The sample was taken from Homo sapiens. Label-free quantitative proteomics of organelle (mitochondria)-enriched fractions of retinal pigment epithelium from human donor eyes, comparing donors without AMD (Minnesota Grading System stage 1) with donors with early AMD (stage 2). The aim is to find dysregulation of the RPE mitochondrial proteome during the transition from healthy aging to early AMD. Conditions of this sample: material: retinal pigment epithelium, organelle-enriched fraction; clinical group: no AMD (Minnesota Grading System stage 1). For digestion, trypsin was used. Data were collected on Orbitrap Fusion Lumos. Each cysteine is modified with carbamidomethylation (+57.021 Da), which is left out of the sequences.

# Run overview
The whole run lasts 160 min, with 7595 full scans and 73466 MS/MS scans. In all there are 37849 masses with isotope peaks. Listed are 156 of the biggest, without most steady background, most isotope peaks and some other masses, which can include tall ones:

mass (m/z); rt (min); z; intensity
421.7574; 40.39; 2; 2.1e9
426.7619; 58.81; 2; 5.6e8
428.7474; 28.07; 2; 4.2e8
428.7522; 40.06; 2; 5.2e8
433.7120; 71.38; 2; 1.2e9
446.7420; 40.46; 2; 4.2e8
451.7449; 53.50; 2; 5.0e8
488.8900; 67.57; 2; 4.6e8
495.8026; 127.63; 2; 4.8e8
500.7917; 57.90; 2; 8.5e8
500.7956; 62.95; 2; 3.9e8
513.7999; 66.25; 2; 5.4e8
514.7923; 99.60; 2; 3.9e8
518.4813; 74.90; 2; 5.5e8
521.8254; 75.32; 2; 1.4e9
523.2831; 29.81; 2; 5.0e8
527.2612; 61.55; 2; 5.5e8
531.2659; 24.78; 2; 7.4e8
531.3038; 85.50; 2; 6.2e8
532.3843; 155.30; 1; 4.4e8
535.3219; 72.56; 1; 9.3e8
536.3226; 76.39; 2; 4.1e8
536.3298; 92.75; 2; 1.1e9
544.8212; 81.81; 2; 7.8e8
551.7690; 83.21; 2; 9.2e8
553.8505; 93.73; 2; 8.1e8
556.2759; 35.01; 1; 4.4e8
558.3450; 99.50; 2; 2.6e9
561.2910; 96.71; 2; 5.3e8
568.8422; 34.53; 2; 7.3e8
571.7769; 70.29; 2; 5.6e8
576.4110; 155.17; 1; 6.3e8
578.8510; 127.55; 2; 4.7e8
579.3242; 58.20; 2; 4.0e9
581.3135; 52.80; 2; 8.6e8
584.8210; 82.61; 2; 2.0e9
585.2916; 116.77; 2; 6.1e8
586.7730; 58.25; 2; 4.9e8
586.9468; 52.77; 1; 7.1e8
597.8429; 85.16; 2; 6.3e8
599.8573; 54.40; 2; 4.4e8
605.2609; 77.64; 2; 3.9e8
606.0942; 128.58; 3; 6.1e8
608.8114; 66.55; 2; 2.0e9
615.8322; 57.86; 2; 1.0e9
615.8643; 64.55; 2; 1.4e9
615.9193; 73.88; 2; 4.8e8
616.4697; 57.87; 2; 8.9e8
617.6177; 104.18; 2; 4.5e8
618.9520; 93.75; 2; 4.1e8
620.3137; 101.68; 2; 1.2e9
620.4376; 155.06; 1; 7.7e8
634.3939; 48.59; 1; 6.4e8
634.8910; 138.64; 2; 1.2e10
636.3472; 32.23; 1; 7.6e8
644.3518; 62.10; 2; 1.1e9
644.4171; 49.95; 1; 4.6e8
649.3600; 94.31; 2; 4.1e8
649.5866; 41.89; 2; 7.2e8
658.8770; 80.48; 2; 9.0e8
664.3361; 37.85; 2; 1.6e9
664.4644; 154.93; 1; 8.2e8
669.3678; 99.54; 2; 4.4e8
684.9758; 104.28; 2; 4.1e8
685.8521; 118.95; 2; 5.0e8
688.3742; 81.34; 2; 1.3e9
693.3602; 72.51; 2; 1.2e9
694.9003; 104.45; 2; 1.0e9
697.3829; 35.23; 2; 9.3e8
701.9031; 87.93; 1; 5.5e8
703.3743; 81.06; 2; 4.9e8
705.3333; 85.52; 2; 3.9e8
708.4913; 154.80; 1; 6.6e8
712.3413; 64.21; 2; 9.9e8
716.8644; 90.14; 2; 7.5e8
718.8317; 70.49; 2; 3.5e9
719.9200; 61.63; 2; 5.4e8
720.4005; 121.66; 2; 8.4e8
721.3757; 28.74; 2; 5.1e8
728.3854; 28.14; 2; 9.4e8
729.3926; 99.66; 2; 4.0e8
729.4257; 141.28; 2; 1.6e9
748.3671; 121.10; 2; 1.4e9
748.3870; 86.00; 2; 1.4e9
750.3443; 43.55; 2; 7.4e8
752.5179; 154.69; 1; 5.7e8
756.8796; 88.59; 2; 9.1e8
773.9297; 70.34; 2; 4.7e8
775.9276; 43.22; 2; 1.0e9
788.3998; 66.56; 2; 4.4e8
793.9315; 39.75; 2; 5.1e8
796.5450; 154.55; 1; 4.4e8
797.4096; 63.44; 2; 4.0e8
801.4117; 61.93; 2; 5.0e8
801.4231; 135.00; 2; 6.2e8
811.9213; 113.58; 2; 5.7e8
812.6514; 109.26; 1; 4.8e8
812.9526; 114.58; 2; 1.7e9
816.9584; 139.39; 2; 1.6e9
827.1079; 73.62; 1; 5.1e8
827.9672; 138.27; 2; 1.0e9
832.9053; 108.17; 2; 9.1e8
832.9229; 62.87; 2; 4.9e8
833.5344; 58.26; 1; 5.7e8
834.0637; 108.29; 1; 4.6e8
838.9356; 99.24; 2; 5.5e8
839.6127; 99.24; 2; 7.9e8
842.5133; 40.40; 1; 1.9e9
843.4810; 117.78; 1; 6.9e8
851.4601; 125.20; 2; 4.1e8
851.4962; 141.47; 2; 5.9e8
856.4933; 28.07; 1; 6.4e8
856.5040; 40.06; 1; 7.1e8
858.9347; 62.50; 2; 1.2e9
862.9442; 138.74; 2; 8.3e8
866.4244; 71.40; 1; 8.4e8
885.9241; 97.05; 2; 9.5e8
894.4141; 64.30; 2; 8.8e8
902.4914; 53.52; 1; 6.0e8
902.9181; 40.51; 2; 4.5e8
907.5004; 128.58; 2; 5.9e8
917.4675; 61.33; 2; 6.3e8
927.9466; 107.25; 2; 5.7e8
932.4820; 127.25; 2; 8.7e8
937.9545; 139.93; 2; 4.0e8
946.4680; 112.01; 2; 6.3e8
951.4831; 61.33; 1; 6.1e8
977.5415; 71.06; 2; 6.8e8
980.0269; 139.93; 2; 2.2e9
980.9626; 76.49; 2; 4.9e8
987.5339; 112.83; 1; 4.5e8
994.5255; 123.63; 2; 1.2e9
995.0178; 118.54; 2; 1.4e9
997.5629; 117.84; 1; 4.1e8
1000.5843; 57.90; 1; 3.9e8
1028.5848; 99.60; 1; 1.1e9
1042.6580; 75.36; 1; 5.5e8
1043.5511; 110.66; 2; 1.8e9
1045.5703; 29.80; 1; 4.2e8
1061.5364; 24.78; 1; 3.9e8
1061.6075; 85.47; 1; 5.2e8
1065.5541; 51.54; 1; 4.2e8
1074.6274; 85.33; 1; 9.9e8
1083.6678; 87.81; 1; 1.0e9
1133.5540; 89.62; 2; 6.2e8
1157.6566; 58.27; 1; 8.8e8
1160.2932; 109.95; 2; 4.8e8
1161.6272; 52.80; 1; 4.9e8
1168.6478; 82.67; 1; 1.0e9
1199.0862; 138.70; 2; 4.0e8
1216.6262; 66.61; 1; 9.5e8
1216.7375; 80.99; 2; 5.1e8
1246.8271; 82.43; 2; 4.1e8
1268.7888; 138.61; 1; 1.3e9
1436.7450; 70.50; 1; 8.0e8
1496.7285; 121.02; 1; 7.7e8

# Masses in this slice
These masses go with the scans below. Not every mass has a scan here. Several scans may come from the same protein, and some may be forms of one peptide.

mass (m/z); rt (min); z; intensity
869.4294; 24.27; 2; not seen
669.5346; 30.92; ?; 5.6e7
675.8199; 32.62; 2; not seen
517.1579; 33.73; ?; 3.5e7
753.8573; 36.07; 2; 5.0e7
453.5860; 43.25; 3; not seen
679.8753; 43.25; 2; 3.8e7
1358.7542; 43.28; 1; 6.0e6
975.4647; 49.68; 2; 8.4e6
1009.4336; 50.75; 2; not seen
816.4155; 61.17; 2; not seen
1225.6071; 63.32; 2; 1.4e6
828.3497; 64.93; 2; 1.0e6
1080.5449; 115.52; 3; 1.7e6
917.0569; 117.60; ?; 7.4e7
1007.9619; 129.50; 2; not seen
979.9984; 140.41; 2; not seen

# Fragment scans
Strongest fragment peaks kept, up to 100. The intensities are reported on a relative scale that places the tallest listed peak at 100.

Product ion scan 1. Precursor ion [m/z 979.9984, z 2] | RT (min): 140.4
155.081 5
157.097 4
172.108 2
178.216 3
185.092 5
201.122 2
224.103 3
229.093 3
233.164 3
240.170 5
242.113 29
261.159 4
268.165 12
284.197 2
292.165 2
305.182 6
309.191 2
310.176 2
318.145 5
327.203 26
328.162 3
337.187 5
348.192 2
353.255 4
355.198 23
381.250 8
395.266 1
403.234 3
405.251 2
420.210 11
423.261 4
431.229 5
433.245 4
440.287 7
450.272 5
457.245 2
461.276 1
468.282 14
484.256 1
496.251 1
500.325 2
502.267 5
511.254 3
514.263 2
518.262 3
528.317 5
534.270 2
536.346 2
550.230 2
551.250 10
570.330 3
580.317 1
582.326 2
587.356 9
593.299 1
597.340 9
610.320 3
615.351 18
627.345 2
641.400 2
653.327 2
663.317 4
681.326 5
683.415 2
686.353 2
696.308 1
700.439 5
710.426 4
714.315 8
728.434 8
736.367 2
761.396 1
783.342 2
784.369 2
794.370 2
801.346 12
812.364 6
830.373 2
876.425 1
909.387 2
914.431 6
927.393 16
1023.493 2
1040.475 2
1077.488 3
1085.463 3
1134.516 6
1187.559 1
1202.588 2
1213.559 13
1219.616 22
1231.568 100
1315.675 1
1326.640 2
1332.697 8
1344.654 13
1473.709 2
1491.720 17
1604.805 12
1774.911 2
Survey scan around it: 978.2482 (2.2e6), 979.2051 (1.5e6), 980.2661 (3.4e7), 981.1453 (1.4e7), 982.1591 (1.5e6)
Match: SPGIIFIPGYLSYMN(+0.98)GTK
Confidence: firm, 99%
Identified fragments:
int(PG): 155.081
a2: 157.097
b2: 185.092
int(LS): 201.122
b3-H2O: 224.103
int(IF-CO): 233.164
b3: 242.113
int(IF): 261.159
int(PGI): 268.165
int(GII): 284.197
y3: 305.182
int(PGY): 318.145
a4: 327.203
b4-H2O: 337.187
b4: 355.198
int(PGII): 381.250
y4: 420.210
int(IPGY): 431.229
a5: 440.287
b5-H2O: 450.272
b5: 468.282
int(PGYLS): 518.262
int(PGIIF): 528.317
y5: 551.250
a6: 587.356
b6-H2O: 597.340
b6: 615.351
int(PGIIFI): 641.400
int(PGYLSY): 681.326
y6-H2O: 696.308
a7: 700.439
b7-H2O: 710.426
y6: 714.315
b7: 728.434
y7-H2O: 783.342
y7: 801.346
y8: 914.431
y9: 1077.488
y10: 1134.516
y11-H2O: 1213.559
y11: 1231.568
y12-H2O: 1326.640
y12: 1344.654
y13-H2O: 1473.709
y13: 1491.720
y14: 1604.805
y16: 1774.911

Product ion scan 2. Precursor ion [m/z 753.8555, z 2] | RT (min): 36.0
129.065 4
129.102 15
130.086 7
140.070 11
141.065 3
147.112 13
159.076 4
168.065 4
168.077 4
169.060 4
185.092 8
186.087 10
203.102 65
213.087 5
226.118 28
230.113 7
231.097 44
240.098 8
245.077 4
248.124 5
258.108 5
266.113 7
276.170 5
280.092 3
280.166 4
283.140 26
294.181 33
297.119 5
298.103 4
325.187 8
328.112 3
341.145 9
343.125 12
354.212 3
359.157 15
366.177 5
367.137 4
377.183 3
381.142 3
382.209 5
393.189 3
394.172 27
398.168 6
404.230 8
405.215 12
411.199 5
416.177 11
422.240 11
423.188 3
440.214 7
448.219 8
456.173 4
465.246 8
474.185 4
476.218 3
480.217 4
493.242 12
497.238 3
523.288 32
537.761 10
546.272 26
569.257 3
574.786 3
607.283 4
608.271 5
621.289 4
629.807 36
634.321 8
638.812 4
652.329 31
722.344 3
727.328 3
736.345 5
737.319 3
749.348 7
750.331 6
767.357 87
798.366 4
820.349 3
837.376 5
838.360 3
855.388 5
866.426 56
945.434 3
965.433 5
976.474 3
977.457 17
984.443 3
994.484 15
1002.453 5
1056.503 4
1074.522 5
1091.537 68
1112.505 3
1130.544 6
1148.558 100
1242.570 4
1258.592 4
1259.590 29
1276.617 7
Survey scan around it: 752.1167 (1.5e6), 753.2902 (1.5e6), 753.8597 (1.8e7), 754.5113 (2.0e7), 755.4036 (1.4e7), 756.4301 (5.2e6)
Match: TEQGPQVDETQFK
Confidence: firm, 99%
Identified fragments:
y1-H2O: 129.102
y1-NH3: 130.086
y1: 147.112
int(QG): 186.087
a2: 203.102
b2-H2O: 213.087
int(PQ): 226.118
int(TQ): 230.113
b2: 231.097
int(EQ-H2O): 240.098
int(DE): 245.077
int(EQ): 258.108
y2-H2O: 276.170
int(QGP): 283.140
y2: 294.181
int(PQV): 325.187
b3-H2O: 341.145
b3: 359.157
int(TQF): 377.183
int(GPQV): 382.209
b4-H2O: 398.168
y3-H2O: 404.230
y3-NH3: 405.215
int(QGPQ): 411.199
b4: 416.177
y3: 422.240
int(PQVD): 440.214
int(DETQ): 474.185
y4: 523.288
y9-NH3²⁺: 537.761
y9²⁺: 546.272
int(PQVDE): 569.257
y10²⁺: 574.786
y11-H2O²⁺: 629.807
y5-H2O: 634.321
y11²⁺: 638.812
y5: 652.329
b7-H2O: 722.344
y6-H2O: 749.348
y6-NH3: 750.331
y6: 767.357
b8-H2O: 837.376
b8-NH3: 838.360
b8: 855.388
y7: 866.426
y8-H2O: 976.474
y8-NH3: 977.457
y8: 994.484
y9: 1091.537
y10-H2O: 1130.544
y10: 1148.558
y11-NH3: 1259.590
y11: 1276.617

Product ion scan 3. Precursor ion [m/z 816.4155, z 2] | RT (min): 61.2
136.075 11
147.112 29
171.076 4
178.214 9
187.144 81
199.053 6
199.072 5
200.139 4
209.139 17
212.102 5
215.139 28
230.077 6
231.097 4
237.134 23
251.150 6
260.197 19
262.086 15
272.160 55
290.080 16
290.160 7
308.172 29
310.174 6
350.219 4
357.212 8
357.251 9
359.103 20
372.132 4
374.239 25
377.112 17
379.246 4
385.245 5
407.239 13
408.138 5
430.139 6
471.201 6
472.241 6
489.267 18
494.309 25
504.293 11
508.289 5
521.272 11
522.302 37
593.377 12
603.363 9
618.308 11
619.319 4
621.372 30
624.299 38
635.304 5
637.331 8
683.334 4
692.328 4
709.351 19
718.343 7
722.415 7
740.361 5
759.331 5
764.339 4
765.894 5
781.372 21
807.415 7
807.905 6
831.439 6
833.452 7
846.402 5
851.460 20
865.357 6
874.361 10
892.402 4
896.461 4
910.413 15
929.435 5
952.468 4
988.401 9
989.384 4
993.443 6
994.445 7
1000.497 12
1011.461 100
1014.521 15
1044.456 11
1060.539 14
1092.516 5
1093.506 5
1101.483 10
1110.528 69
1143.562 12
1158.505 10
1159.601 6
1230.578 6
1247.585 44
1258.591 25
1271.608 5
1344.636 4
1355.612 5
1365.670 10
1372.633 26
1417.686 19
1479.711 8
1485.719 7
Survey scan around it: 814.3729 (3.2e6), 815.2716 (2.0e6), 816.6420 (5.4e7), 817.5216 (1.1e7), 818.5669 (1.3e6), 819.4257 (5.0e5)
Match: TIGLHVTEYEDNLK
Confidence: firm, 99%
Identified fragments:
imm(Y): 136.075
y1: 147.112
a2: 187.144
int(HV-CO): 209.139
b2: 215.139
int(DN): 230.077
int(TE): 231.097
int(HV): 237.134
int(LH): 251.150
y2: 260.197
b3: 272.160
int(GLH): 308.172
int(LHV): 350.219
y3-NH3: 357.212
a4: 357.251
y3: 374.239
b4: 385.245
int(GLHV): 407.239
int(YED): 408.138
y4-NH3: 472.241
y4: 489.267
a5: 494.309
b5-H2O: 504.293
b5: 522.302
a6: 593.377
b6-H2O: 603.363
y5: 618.308
b6: 621.372
y10²⁺: 624.299
y12²⁺: 709.351
b7: 722.415
y6-NH3: 764.339
y13²⁺: 765.894
y6: 781.372
p-H2O²⁺: 807.415
p-NH3²⁺: 807.905
b8-H2O: 833.452
b8: 851.460
y7-H2O: 892.402
y7: 910.413
y8-H2O: 993.443
y8-H2O M+1: 994.445
y8: 1011.461
b9: 1014.521
y9-H2O: 1092.516
y9-NH3: 1093.506
y9: 1110.528
b10: 1143.562
y10: 1247.585
b11: 1258.591
a12: 1344.636
b12-NH3: 1355.612
b12: 1372.633
y12: 1417.686
b13: 1485.719

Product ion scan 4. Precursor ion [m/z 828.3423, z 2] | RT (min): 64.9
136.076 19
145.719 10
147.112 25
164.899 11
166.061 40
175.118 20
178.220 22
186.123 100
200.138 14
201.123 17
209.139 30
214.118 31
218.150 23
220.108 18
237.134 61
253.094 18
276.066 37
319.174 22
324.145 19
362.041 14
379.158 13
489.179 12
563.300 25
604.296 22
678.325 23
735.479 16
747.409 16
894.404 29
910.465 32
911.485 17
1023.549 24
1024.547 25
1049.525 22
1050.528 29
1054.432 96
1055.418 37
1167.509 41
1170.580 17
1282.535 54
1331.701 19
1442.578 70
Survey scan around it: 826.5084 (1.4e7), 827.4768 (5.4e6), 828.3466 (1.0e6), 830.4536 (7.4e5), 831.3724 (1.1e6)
Match: NVCDICTDDLMGSR
Confidence: firm, 99%
Identified fragments:
y1: 175.118
a2: 186.123
b2: 214.118
int(CD): 276.066
y3: 319.174
b4: 489.179
y5: 563.300
y6: 678.325
y8: 894.404
y9: 1054.432
y10: 1167.509
y11: 1282.535
y12: 1442.578

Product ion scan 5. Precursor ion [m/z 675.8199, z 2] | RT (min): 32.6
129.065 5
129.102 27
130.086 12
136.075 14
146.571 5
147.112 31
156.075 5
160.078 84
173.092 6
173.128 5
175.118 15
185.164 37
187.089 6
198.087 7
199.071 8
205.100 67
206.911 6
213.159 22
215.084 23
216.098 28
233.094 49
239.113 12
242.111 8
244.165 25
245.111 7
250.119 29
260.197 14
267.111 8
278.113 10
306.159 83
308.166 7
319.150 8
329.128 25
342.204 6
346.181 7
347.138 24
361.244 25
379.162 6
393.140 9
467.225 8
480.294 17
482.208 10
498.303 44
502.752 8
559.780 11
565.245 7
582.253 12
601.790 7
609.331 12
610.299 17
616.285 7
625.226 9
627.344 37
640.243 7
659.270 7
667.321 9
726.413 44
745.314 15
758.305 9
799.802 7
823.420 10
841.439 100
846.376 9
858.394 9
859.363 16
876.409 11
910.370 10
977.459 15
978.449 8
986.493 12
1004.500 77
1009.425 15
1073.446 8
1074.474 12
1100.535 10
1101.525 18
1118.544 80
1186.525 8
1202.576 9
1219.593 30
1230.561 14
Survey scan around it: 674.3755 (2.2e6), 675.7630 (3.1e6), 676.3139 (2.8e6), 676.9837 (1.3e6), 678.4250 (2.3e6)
Match: MTNYDVEHTIK
Confidence: firm, 99%
Identified fragments:
y1-H2O: 129.102
y1-NH3: 130.086
imm(Y): 136.075
y1: 147.112
int(TN-H2O): 198.087
a2: 205.100
b2-H2O: 215.084
int(TN): 216.098
b2: 233.094
int(HT): 239.113
int(NY-CO): 250.119
y2: 260.197
int(NY): 278.113
b3-H2O: 329.128
b3: 347.138
y3: 361.244
int(TNY): 379.162
int(NYD): 393.140
int(VEHT): 467.225
y4-H2O: 480.294
y4: 498.303
y8²⁺: 502.752
y9²⁺: 559.780
y10-NH3²⁺: 601.790
y5-H2O: 609.331
y10²⁺: 610.299
b5: 625.226
y5: 627.344
y6: 726.413
y7: 841.439
y8-H2O: 986.493
y8: 1004.500
y9-H2O: 1100.535
y9-NH3: 1101.525
y9: 1118.544
b10-H2O: 1186.525
y10: 1219.593

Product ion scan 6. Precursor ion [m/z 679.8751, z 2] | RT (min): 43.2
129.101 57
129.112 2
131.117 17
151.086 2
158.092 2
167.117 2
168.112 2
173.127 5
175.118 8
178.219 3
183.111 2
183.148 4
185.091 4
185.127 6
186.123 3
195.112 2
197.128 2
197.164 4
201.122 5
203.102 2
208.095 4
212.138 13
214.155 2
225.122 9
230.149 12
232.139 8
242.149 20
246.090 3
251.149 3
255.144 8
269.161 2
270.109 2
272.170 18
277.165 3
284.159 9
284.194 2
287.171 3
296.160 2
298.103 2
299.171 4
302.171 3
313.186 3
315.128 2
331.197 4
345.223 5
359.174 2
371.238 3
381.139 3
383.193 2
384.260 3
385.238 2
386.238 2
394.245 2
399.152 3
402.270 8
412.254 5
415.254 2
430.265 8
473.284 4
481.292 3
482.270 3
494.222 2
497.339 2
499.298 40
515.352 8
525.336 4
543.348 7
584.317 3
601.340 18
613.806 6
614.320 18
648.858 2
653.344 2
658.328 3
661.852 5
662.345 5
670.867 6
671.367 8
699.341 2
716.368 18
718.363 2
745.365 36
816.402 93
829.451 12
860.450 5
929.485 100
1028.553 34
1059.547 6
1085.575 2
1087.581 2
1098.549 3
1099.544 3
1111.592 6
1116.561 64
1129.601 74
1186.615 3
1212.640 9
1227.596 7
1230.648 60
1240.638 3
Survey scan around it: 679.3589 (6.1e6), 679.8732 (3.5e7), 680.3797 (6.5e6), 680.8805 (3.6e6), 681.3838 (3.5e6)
Match: KTTVLAMDQVPR
Confidence: firm, 99%
Identified fragments:
imm(R): 129.112
y1-NH3: 158.092
int(TV-CO): 173.127
y1: 175.118
int(TV-H2O): 183.111
int(TT-H2O): 185.091
int(LA): 185.127
int(VP): 197.128
int(TV): 201.122
int(TT): 203.102
b2-H2O: 212.138
b2: 230.149
y2-NH3: 255.144
y2: 272.170
int(TTV-H2O): 284.159
int(VLA): 284.194
int(TTV): 302.171
b3-H2O: 313.186
b3: 331.197
y3: 371.238
a4: 402.270
b4-H2O: 412.254
int(TTVL): 415.254
b4: 430.265
y4-NH3: 482.270
y4: 499.298
a5: 515.352
b5-H2O: 525.336
b5: 543.348
y5: 614.320
p-H2O²⁺: 670.867
p-NH3²⁺: 671.367
y6: 745.365
y7: 816.402
b8: 860.450
y8: 929.485
y9: 1028.553
b10: 1087.581
y10-H2O: 1111.592
y10: 1129.601
y11-H2O: 1212.640
y11: 1230.648
Looks chimeric with: LQGETLDQQLGR (2+), giving y2 232.139, b2 242.149, b3 299.171, y3 345.223, y4 473.284, y5 601.340, y6 716.368, y7 829.451, y10 1116.561

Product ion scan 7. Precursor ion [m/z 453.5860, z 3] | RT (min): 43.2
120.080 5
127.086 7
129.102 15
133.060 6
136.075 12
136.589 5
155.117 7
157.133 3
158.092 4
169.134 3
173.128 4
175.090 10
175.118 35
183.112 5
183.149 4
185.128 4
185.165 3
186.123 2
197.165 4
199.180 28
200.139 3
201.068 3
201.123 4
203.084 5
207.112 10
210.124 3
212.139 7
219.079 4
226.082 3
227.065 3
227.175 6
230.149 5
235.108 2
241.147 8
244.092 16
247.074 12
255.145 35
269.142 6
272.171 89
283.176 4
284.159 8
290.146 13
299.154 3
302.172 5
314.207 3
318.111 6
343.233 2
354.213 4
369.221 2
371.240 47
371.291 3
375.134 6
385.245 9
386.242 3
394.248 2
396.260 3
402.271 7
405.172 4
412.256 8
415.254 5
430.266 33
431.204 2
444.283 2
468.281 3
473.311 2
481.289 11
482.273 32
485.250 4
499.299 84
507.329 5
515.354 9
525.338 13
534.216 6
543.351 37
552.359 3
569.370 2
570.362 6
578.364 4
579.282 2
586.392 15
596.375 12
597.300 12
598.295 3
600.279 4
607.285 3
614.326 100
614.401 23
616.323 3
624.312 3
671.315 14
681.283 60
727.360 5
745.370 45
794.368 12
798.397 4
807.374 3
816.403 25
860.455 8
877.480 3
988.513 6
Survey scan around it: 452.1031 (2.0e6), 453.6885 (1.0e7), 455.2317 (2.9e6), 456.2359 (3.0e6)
Same neutral mass as scan 6, at another charge and at about the same time. Recurring here: that scan's b8, y1, y2, y3, y4, y5, y6 and y7.
Match: KTTVLAMDQVPR
Confidence: firm, 99%
Identified fragments:
y2²⁺: 136.589
int(LA-CO): 157.133
y1-NH3: 158.092
int(TV-CO): 173.128
int(AM-CO): 175.090
y1: 175.118
int(TV-H2O): 183.112
int(LA): 185.128
y3²⁺: 186.123
int(TV): 201.123
int(AM): 203.084
b2-H2O: 212.139
int(MD-CO): 219.079
b2: 230.149
int(DQ): 244.092
int(MD): 247.074
y2-NH3: 255.145
y2: 272.171
int(TTV-H2O): 284.159
y5-NH3²⁺: 299.154
int(TTV): 302.172
int(TVL): 314.207
int(AMD): 318.111
y3-NH3: 354.213
y3: 371.240
int(MDQ): 375.134
int(TVLA): 385.245
a4: 402.271
b4-H2O: 412.256
int(TTVL): 415.254
b4: 430.266
y4-H2O: 481.289
y4-NH3: 482.273
y4: 499.299
a5: 515.354
b5-H2O: 525.338
b5: 543.351
b6-H2O: 596.375
y5-NH3: 597.300
y5: 614.326
y6-H2O: 727.360
y6: 745.370
y7-H2O: 798.397
y7: 816.403
b8: 860.455
b9: 988.513

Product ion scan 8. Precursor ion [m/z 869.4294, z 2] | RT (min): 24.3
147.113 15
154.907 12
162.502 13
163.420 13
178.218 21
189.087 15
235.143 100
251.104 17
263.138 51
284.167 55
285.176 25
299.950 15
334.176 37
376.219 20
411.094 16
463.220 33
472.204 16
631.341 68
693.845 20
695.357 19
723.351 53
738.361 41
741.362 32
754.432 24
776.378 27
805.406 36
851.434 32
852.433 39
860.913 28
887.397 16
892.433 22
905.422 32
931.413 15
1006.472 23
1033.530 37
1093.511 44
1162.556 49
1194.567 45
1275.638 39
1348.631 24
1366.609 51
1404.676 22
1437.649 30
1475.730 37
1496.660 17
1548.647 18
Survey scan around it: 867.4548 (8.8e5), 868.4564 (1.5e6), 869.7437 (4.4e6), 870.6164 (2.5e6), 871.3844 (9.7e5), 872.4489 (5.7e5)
Match: YVAEIEKEKEENEK
Confidence: firm, 99%
Identified fragments:
y1: 147.113
a2: 235.143
b2: 263.138
b3: 334.176
b4: 463.220
y11-H2O²⁺: 693.845
b12-NH3²⁺: 723.351
y12²⁺: 738.361
y6: 776.378
p-NH3²⁺: 860.913
y7-H2O: 887.397
y7: 905.422
y8: 1033.530
y9: 1162.556
y10: 1275.638
y11: 1404.676
y12: 1475.730

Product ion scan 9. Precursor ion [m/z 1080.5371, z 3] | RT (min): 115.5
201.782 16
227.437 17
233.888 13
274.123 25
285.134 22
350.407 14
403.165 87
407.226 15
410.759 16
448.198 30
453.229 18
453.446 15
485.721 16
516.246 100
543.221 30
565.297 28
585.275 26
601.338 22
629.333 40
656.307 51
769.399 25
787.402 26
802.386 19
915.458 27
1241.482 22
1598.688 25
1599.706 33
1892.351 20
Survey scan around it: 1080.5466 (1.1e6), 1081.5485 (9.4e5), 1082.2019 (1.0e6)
Match: CLIEILASRTNEQM(+15.99)HQLVAAYKDAYER selected as M+1
Confidence: tentative, 60%
Runners-up: something else (tentative, 40%)
Identified fragments:
b2: 274.123
b4: 516.246
a5: 601.338
b5: 629.333

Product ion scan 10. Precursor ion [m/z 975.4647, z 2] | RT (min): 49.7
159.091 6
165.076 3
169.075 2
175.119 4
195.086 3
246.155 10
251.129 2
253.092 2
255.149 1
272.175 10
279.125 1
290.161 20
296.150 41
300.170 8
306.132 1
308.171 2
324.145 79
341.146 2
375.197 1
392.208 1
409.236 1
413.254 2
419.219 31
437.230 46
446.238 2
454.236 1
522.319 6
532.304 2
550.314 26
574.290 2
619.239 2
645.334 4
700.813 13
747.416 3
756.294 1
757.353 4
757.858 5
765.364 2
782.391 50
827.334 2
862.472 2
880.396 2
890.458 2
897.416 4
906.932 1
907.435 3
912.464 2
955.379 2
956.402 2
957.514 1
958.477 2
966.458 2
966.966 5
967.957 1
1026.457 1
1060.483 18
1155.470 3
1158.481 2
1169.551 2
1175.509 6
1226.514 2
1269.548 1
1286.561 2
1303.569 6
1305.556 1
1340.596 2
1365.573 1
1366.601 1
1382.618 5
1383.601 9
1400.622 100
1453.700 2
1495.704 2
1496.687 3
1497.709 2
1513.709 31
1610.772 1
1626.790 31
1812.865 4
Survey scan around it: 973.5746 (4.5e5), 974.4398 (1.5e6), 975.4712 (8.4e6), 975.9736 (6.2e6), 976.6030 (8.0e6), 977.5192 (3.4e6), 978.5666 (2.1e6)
Match: HWILPQDYDHAQAEAR
Confidence: firm, 99%
Identified fragments:
imm(W): 159.091
y1: 175.119
y2: 246.155
int(DH): 253.092
int(WI-CO): 272.175
a2: 296.150
int(WI): 300.170
b2-H2O: 306.132
b2: 324.145
int(PQD): 341.146
y3: 375.197
a3: 409.236
int(WIL): 413.254
b3-H2O: 419.219
b3: 437.230
y4: 446.238
a4: 522.319
b4-H2O: 532.304
b4: 550.314
y5: 574.290
int(PQDYD): 619.239
y6: 645.334
y12²⁺: 700.813
int(PQDYDH): 756.294
y13²⁺: 757.353
y13²⁺ M+1: 757.858
y7-NH3: 765.364
y7: 782.391
y8-NH3: 880.396
b7: 890.458
y8: 897.416
y15²⁺: 906.932
p-H2O²⁺: 966.458
y9: 1060.483
y10-NH3: 1158.481
y10: 1175.509
y11: 1303.569
y12-H2O: 1382.618
y12-NH3: 1383.601
y12: 1400.622
y13-H2O: 1495.704
y13-NH3: 1496.687
y13: 1513.709
y14: 1626.790
y15: 1812.865

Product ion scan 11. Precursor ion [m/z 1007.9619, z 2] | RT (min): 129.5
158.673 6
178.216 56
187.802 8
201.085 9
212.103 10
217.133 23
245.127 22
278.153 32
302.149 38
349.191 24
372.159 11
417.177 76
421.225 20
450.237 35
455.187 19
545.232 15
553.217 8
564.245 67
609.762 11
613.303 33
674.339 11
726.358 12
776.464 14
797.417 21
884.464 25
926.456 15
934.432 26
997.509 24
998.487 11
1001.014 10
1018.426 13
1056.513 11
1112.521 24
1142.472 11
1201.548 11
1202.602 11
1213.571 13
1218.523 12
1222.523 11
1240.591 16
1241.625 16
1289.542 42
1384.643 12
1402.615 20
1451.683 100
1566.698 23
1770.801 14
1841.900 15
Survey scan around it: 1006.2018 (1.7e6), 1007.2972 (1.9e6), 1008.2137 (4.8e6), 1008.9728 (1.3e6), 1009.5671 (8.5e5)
Match: FPGFDPNQDAEALYTAMK
Confidence: firm, 99%
Identified fragments:
int(AE): 201.085
int(PN): 212.103
a2: 217.133
b2: 245.127
y2: 278.153
b3: 302.149
y3: 349.191
int(PGFD): 417.177
y4: 450.237
int(DPNQ): 455.187
b5: 564.245
y5: 613.303
y13²⁺: 726.358
y7: 797.417
y8: 926.456
y17²⁺: 934.432
y9: 997.509
b9: 1018.426
y10: 1112.521
b11: 1218.523
y11: 1240.591
b12: 1289.542
b13-H2O: 1384.643
b13: 1402.615
y13: 1451.683
y14: 1566.698
y16: 1770.801

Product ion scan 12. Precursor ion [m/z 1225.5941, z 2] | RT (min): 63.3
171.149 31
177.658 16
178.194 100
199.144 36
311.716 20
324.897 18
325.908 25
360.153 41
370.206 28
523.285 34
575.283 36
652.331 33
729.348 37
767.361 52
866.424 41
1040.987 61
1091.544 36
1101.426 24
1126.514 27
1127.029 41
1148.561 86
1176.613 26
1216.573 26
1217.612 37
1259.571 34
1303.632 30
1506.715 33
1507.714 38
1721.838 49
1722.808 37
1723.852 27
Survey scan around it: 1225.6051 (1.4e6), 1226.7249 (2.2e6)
Compared with scan 2, this peptide measures about 943.48 Da heavier. Recurring here: that scan's y4, y5, y6, y7, y9 and y10.
Match: VVGNPFDSKTEQGPQVDETQFK
Confidence: good, 90%
Identified fragments:
a2: 171.149
b2: 199.144
int(PFD): 360.153
b4: 370.206
y4: 523.285
int(PFDSK): 575.283
y5: 652.331
b7: 729.348
y6: 767.361
y7: 866.424
y18²⁺: 1040.987
y9: 1091.544
y20²⁺: 1126.514
y10: 1148.561
p-H2O²⁺: 1216.573
y11-NH3: 1259.571
y13: 1506.715
y13 M+1: 1507.714
y15: 1721.838

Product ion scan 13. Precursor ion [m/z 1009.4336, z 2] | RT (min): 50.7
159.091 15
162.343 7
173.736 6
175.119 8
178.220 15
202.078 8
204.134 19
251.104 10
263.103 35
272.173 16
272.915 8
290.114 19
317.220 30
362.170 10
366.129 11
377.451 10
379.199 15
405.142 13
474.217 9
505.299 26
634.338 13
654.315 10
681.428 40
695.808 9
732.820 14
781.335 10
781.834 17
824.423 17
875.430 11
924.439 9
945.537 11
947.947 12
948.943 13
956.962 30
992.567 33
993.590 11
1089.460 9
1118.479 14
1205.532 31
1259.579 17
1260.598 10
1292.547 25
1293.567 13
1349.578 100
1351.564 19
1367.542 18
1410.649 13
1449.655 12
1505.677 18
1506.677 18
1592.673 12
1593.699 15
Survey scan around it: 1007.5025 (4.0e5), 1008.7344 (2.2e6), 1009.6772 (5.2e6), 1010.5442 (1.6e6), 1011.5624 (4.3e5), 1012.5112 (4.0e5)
Match: FDYSGVGSSD(-18.01)GNSEESTLGK
Confidence: tentative, 55%
Runners-up: FDYSGVGSSDGNS(-18.01)EESTLGK (speculative, 20%); FDYSGVGSSDGNSE(-18.01)ESTLGK (speculative, 5%); something else (speculative, 20%)
The fragments leave the site open.
Identified fragments, taking the likeliest candidate:
y2: 204.134
b2: 263.103
y3: 317.220
int(DYS): 366.129
y5: 505.299
y6: 634.338
y11: 1118.479
y12: 1205.532
y13: 1292.547
y14: 1349.578
y16: 1505.677
y16 M+1: 1506.677
y17: 1592.673

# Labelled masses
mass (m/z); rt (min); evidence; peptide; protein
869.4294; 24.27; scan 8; YVAEIEKEKEENEK; PSMA7
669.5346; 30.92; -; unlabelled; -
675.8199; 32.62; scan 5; MTNYDVEHTIK; ANXA6
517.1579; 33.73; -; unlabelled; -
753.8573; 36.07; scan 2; TEQGPQVDETQFK; ALDH2
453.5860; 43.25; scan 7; KTTVLAMDQVPR; NNT
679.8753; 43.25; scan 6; KTTVLAMDQVPR; NNT
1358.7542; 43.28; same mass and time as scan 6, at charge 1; KTTVLAMDQVPR; NNT
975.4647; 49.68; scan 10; HWILPQDYDHAQAEAR; RCN1
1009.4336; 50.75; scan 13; FDYSGVGSSD(-18.01)GNSEESTLGK (site uncertain); ABHD10
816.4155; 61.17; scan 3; TIGLHVTEYEDNLK; ETFDH
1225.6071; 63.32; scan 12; VVGNPFDSKTEQGPQVDETQFK; ALDH2
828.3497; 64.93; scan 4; NVCDICTDDLMGSR; TYRP1
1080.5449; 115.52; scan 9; CLIEILASRTNEQM(+15.99)HQLVAAYKDAYER selected as M+1 (uncertain); ANXA6, if the peptide is right
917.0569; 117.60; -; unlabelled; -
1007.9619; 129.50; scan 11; FPGFDPNQDAEALYTAMK; ANXA6
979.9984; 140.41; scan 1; SPGIIFIPGYLSYMN(+0.98)GTK; ABHD10

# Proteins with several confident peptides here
- Scans 1 and 13: 2 peptides of Palmitoyl-protein thioesterase ABHD10, mitochondrial (ABHD10, Q9NUJ1). These scans cover residues 75-92 and 110-129 of its 306 residues.
- Scans 2 and 12: 2 peptides of Aldehyde dehydrogenase, mitochondrial (ALDH2, P05091). These scans cover residues 347-368 of its 517 residues.
- Scans 5 and 11: 2 peptides of Annexin A6 (ANXA6, P08133). These scans cover residues 17-34 and 569-579 of its 673 residues. Scan 9 may belong here too.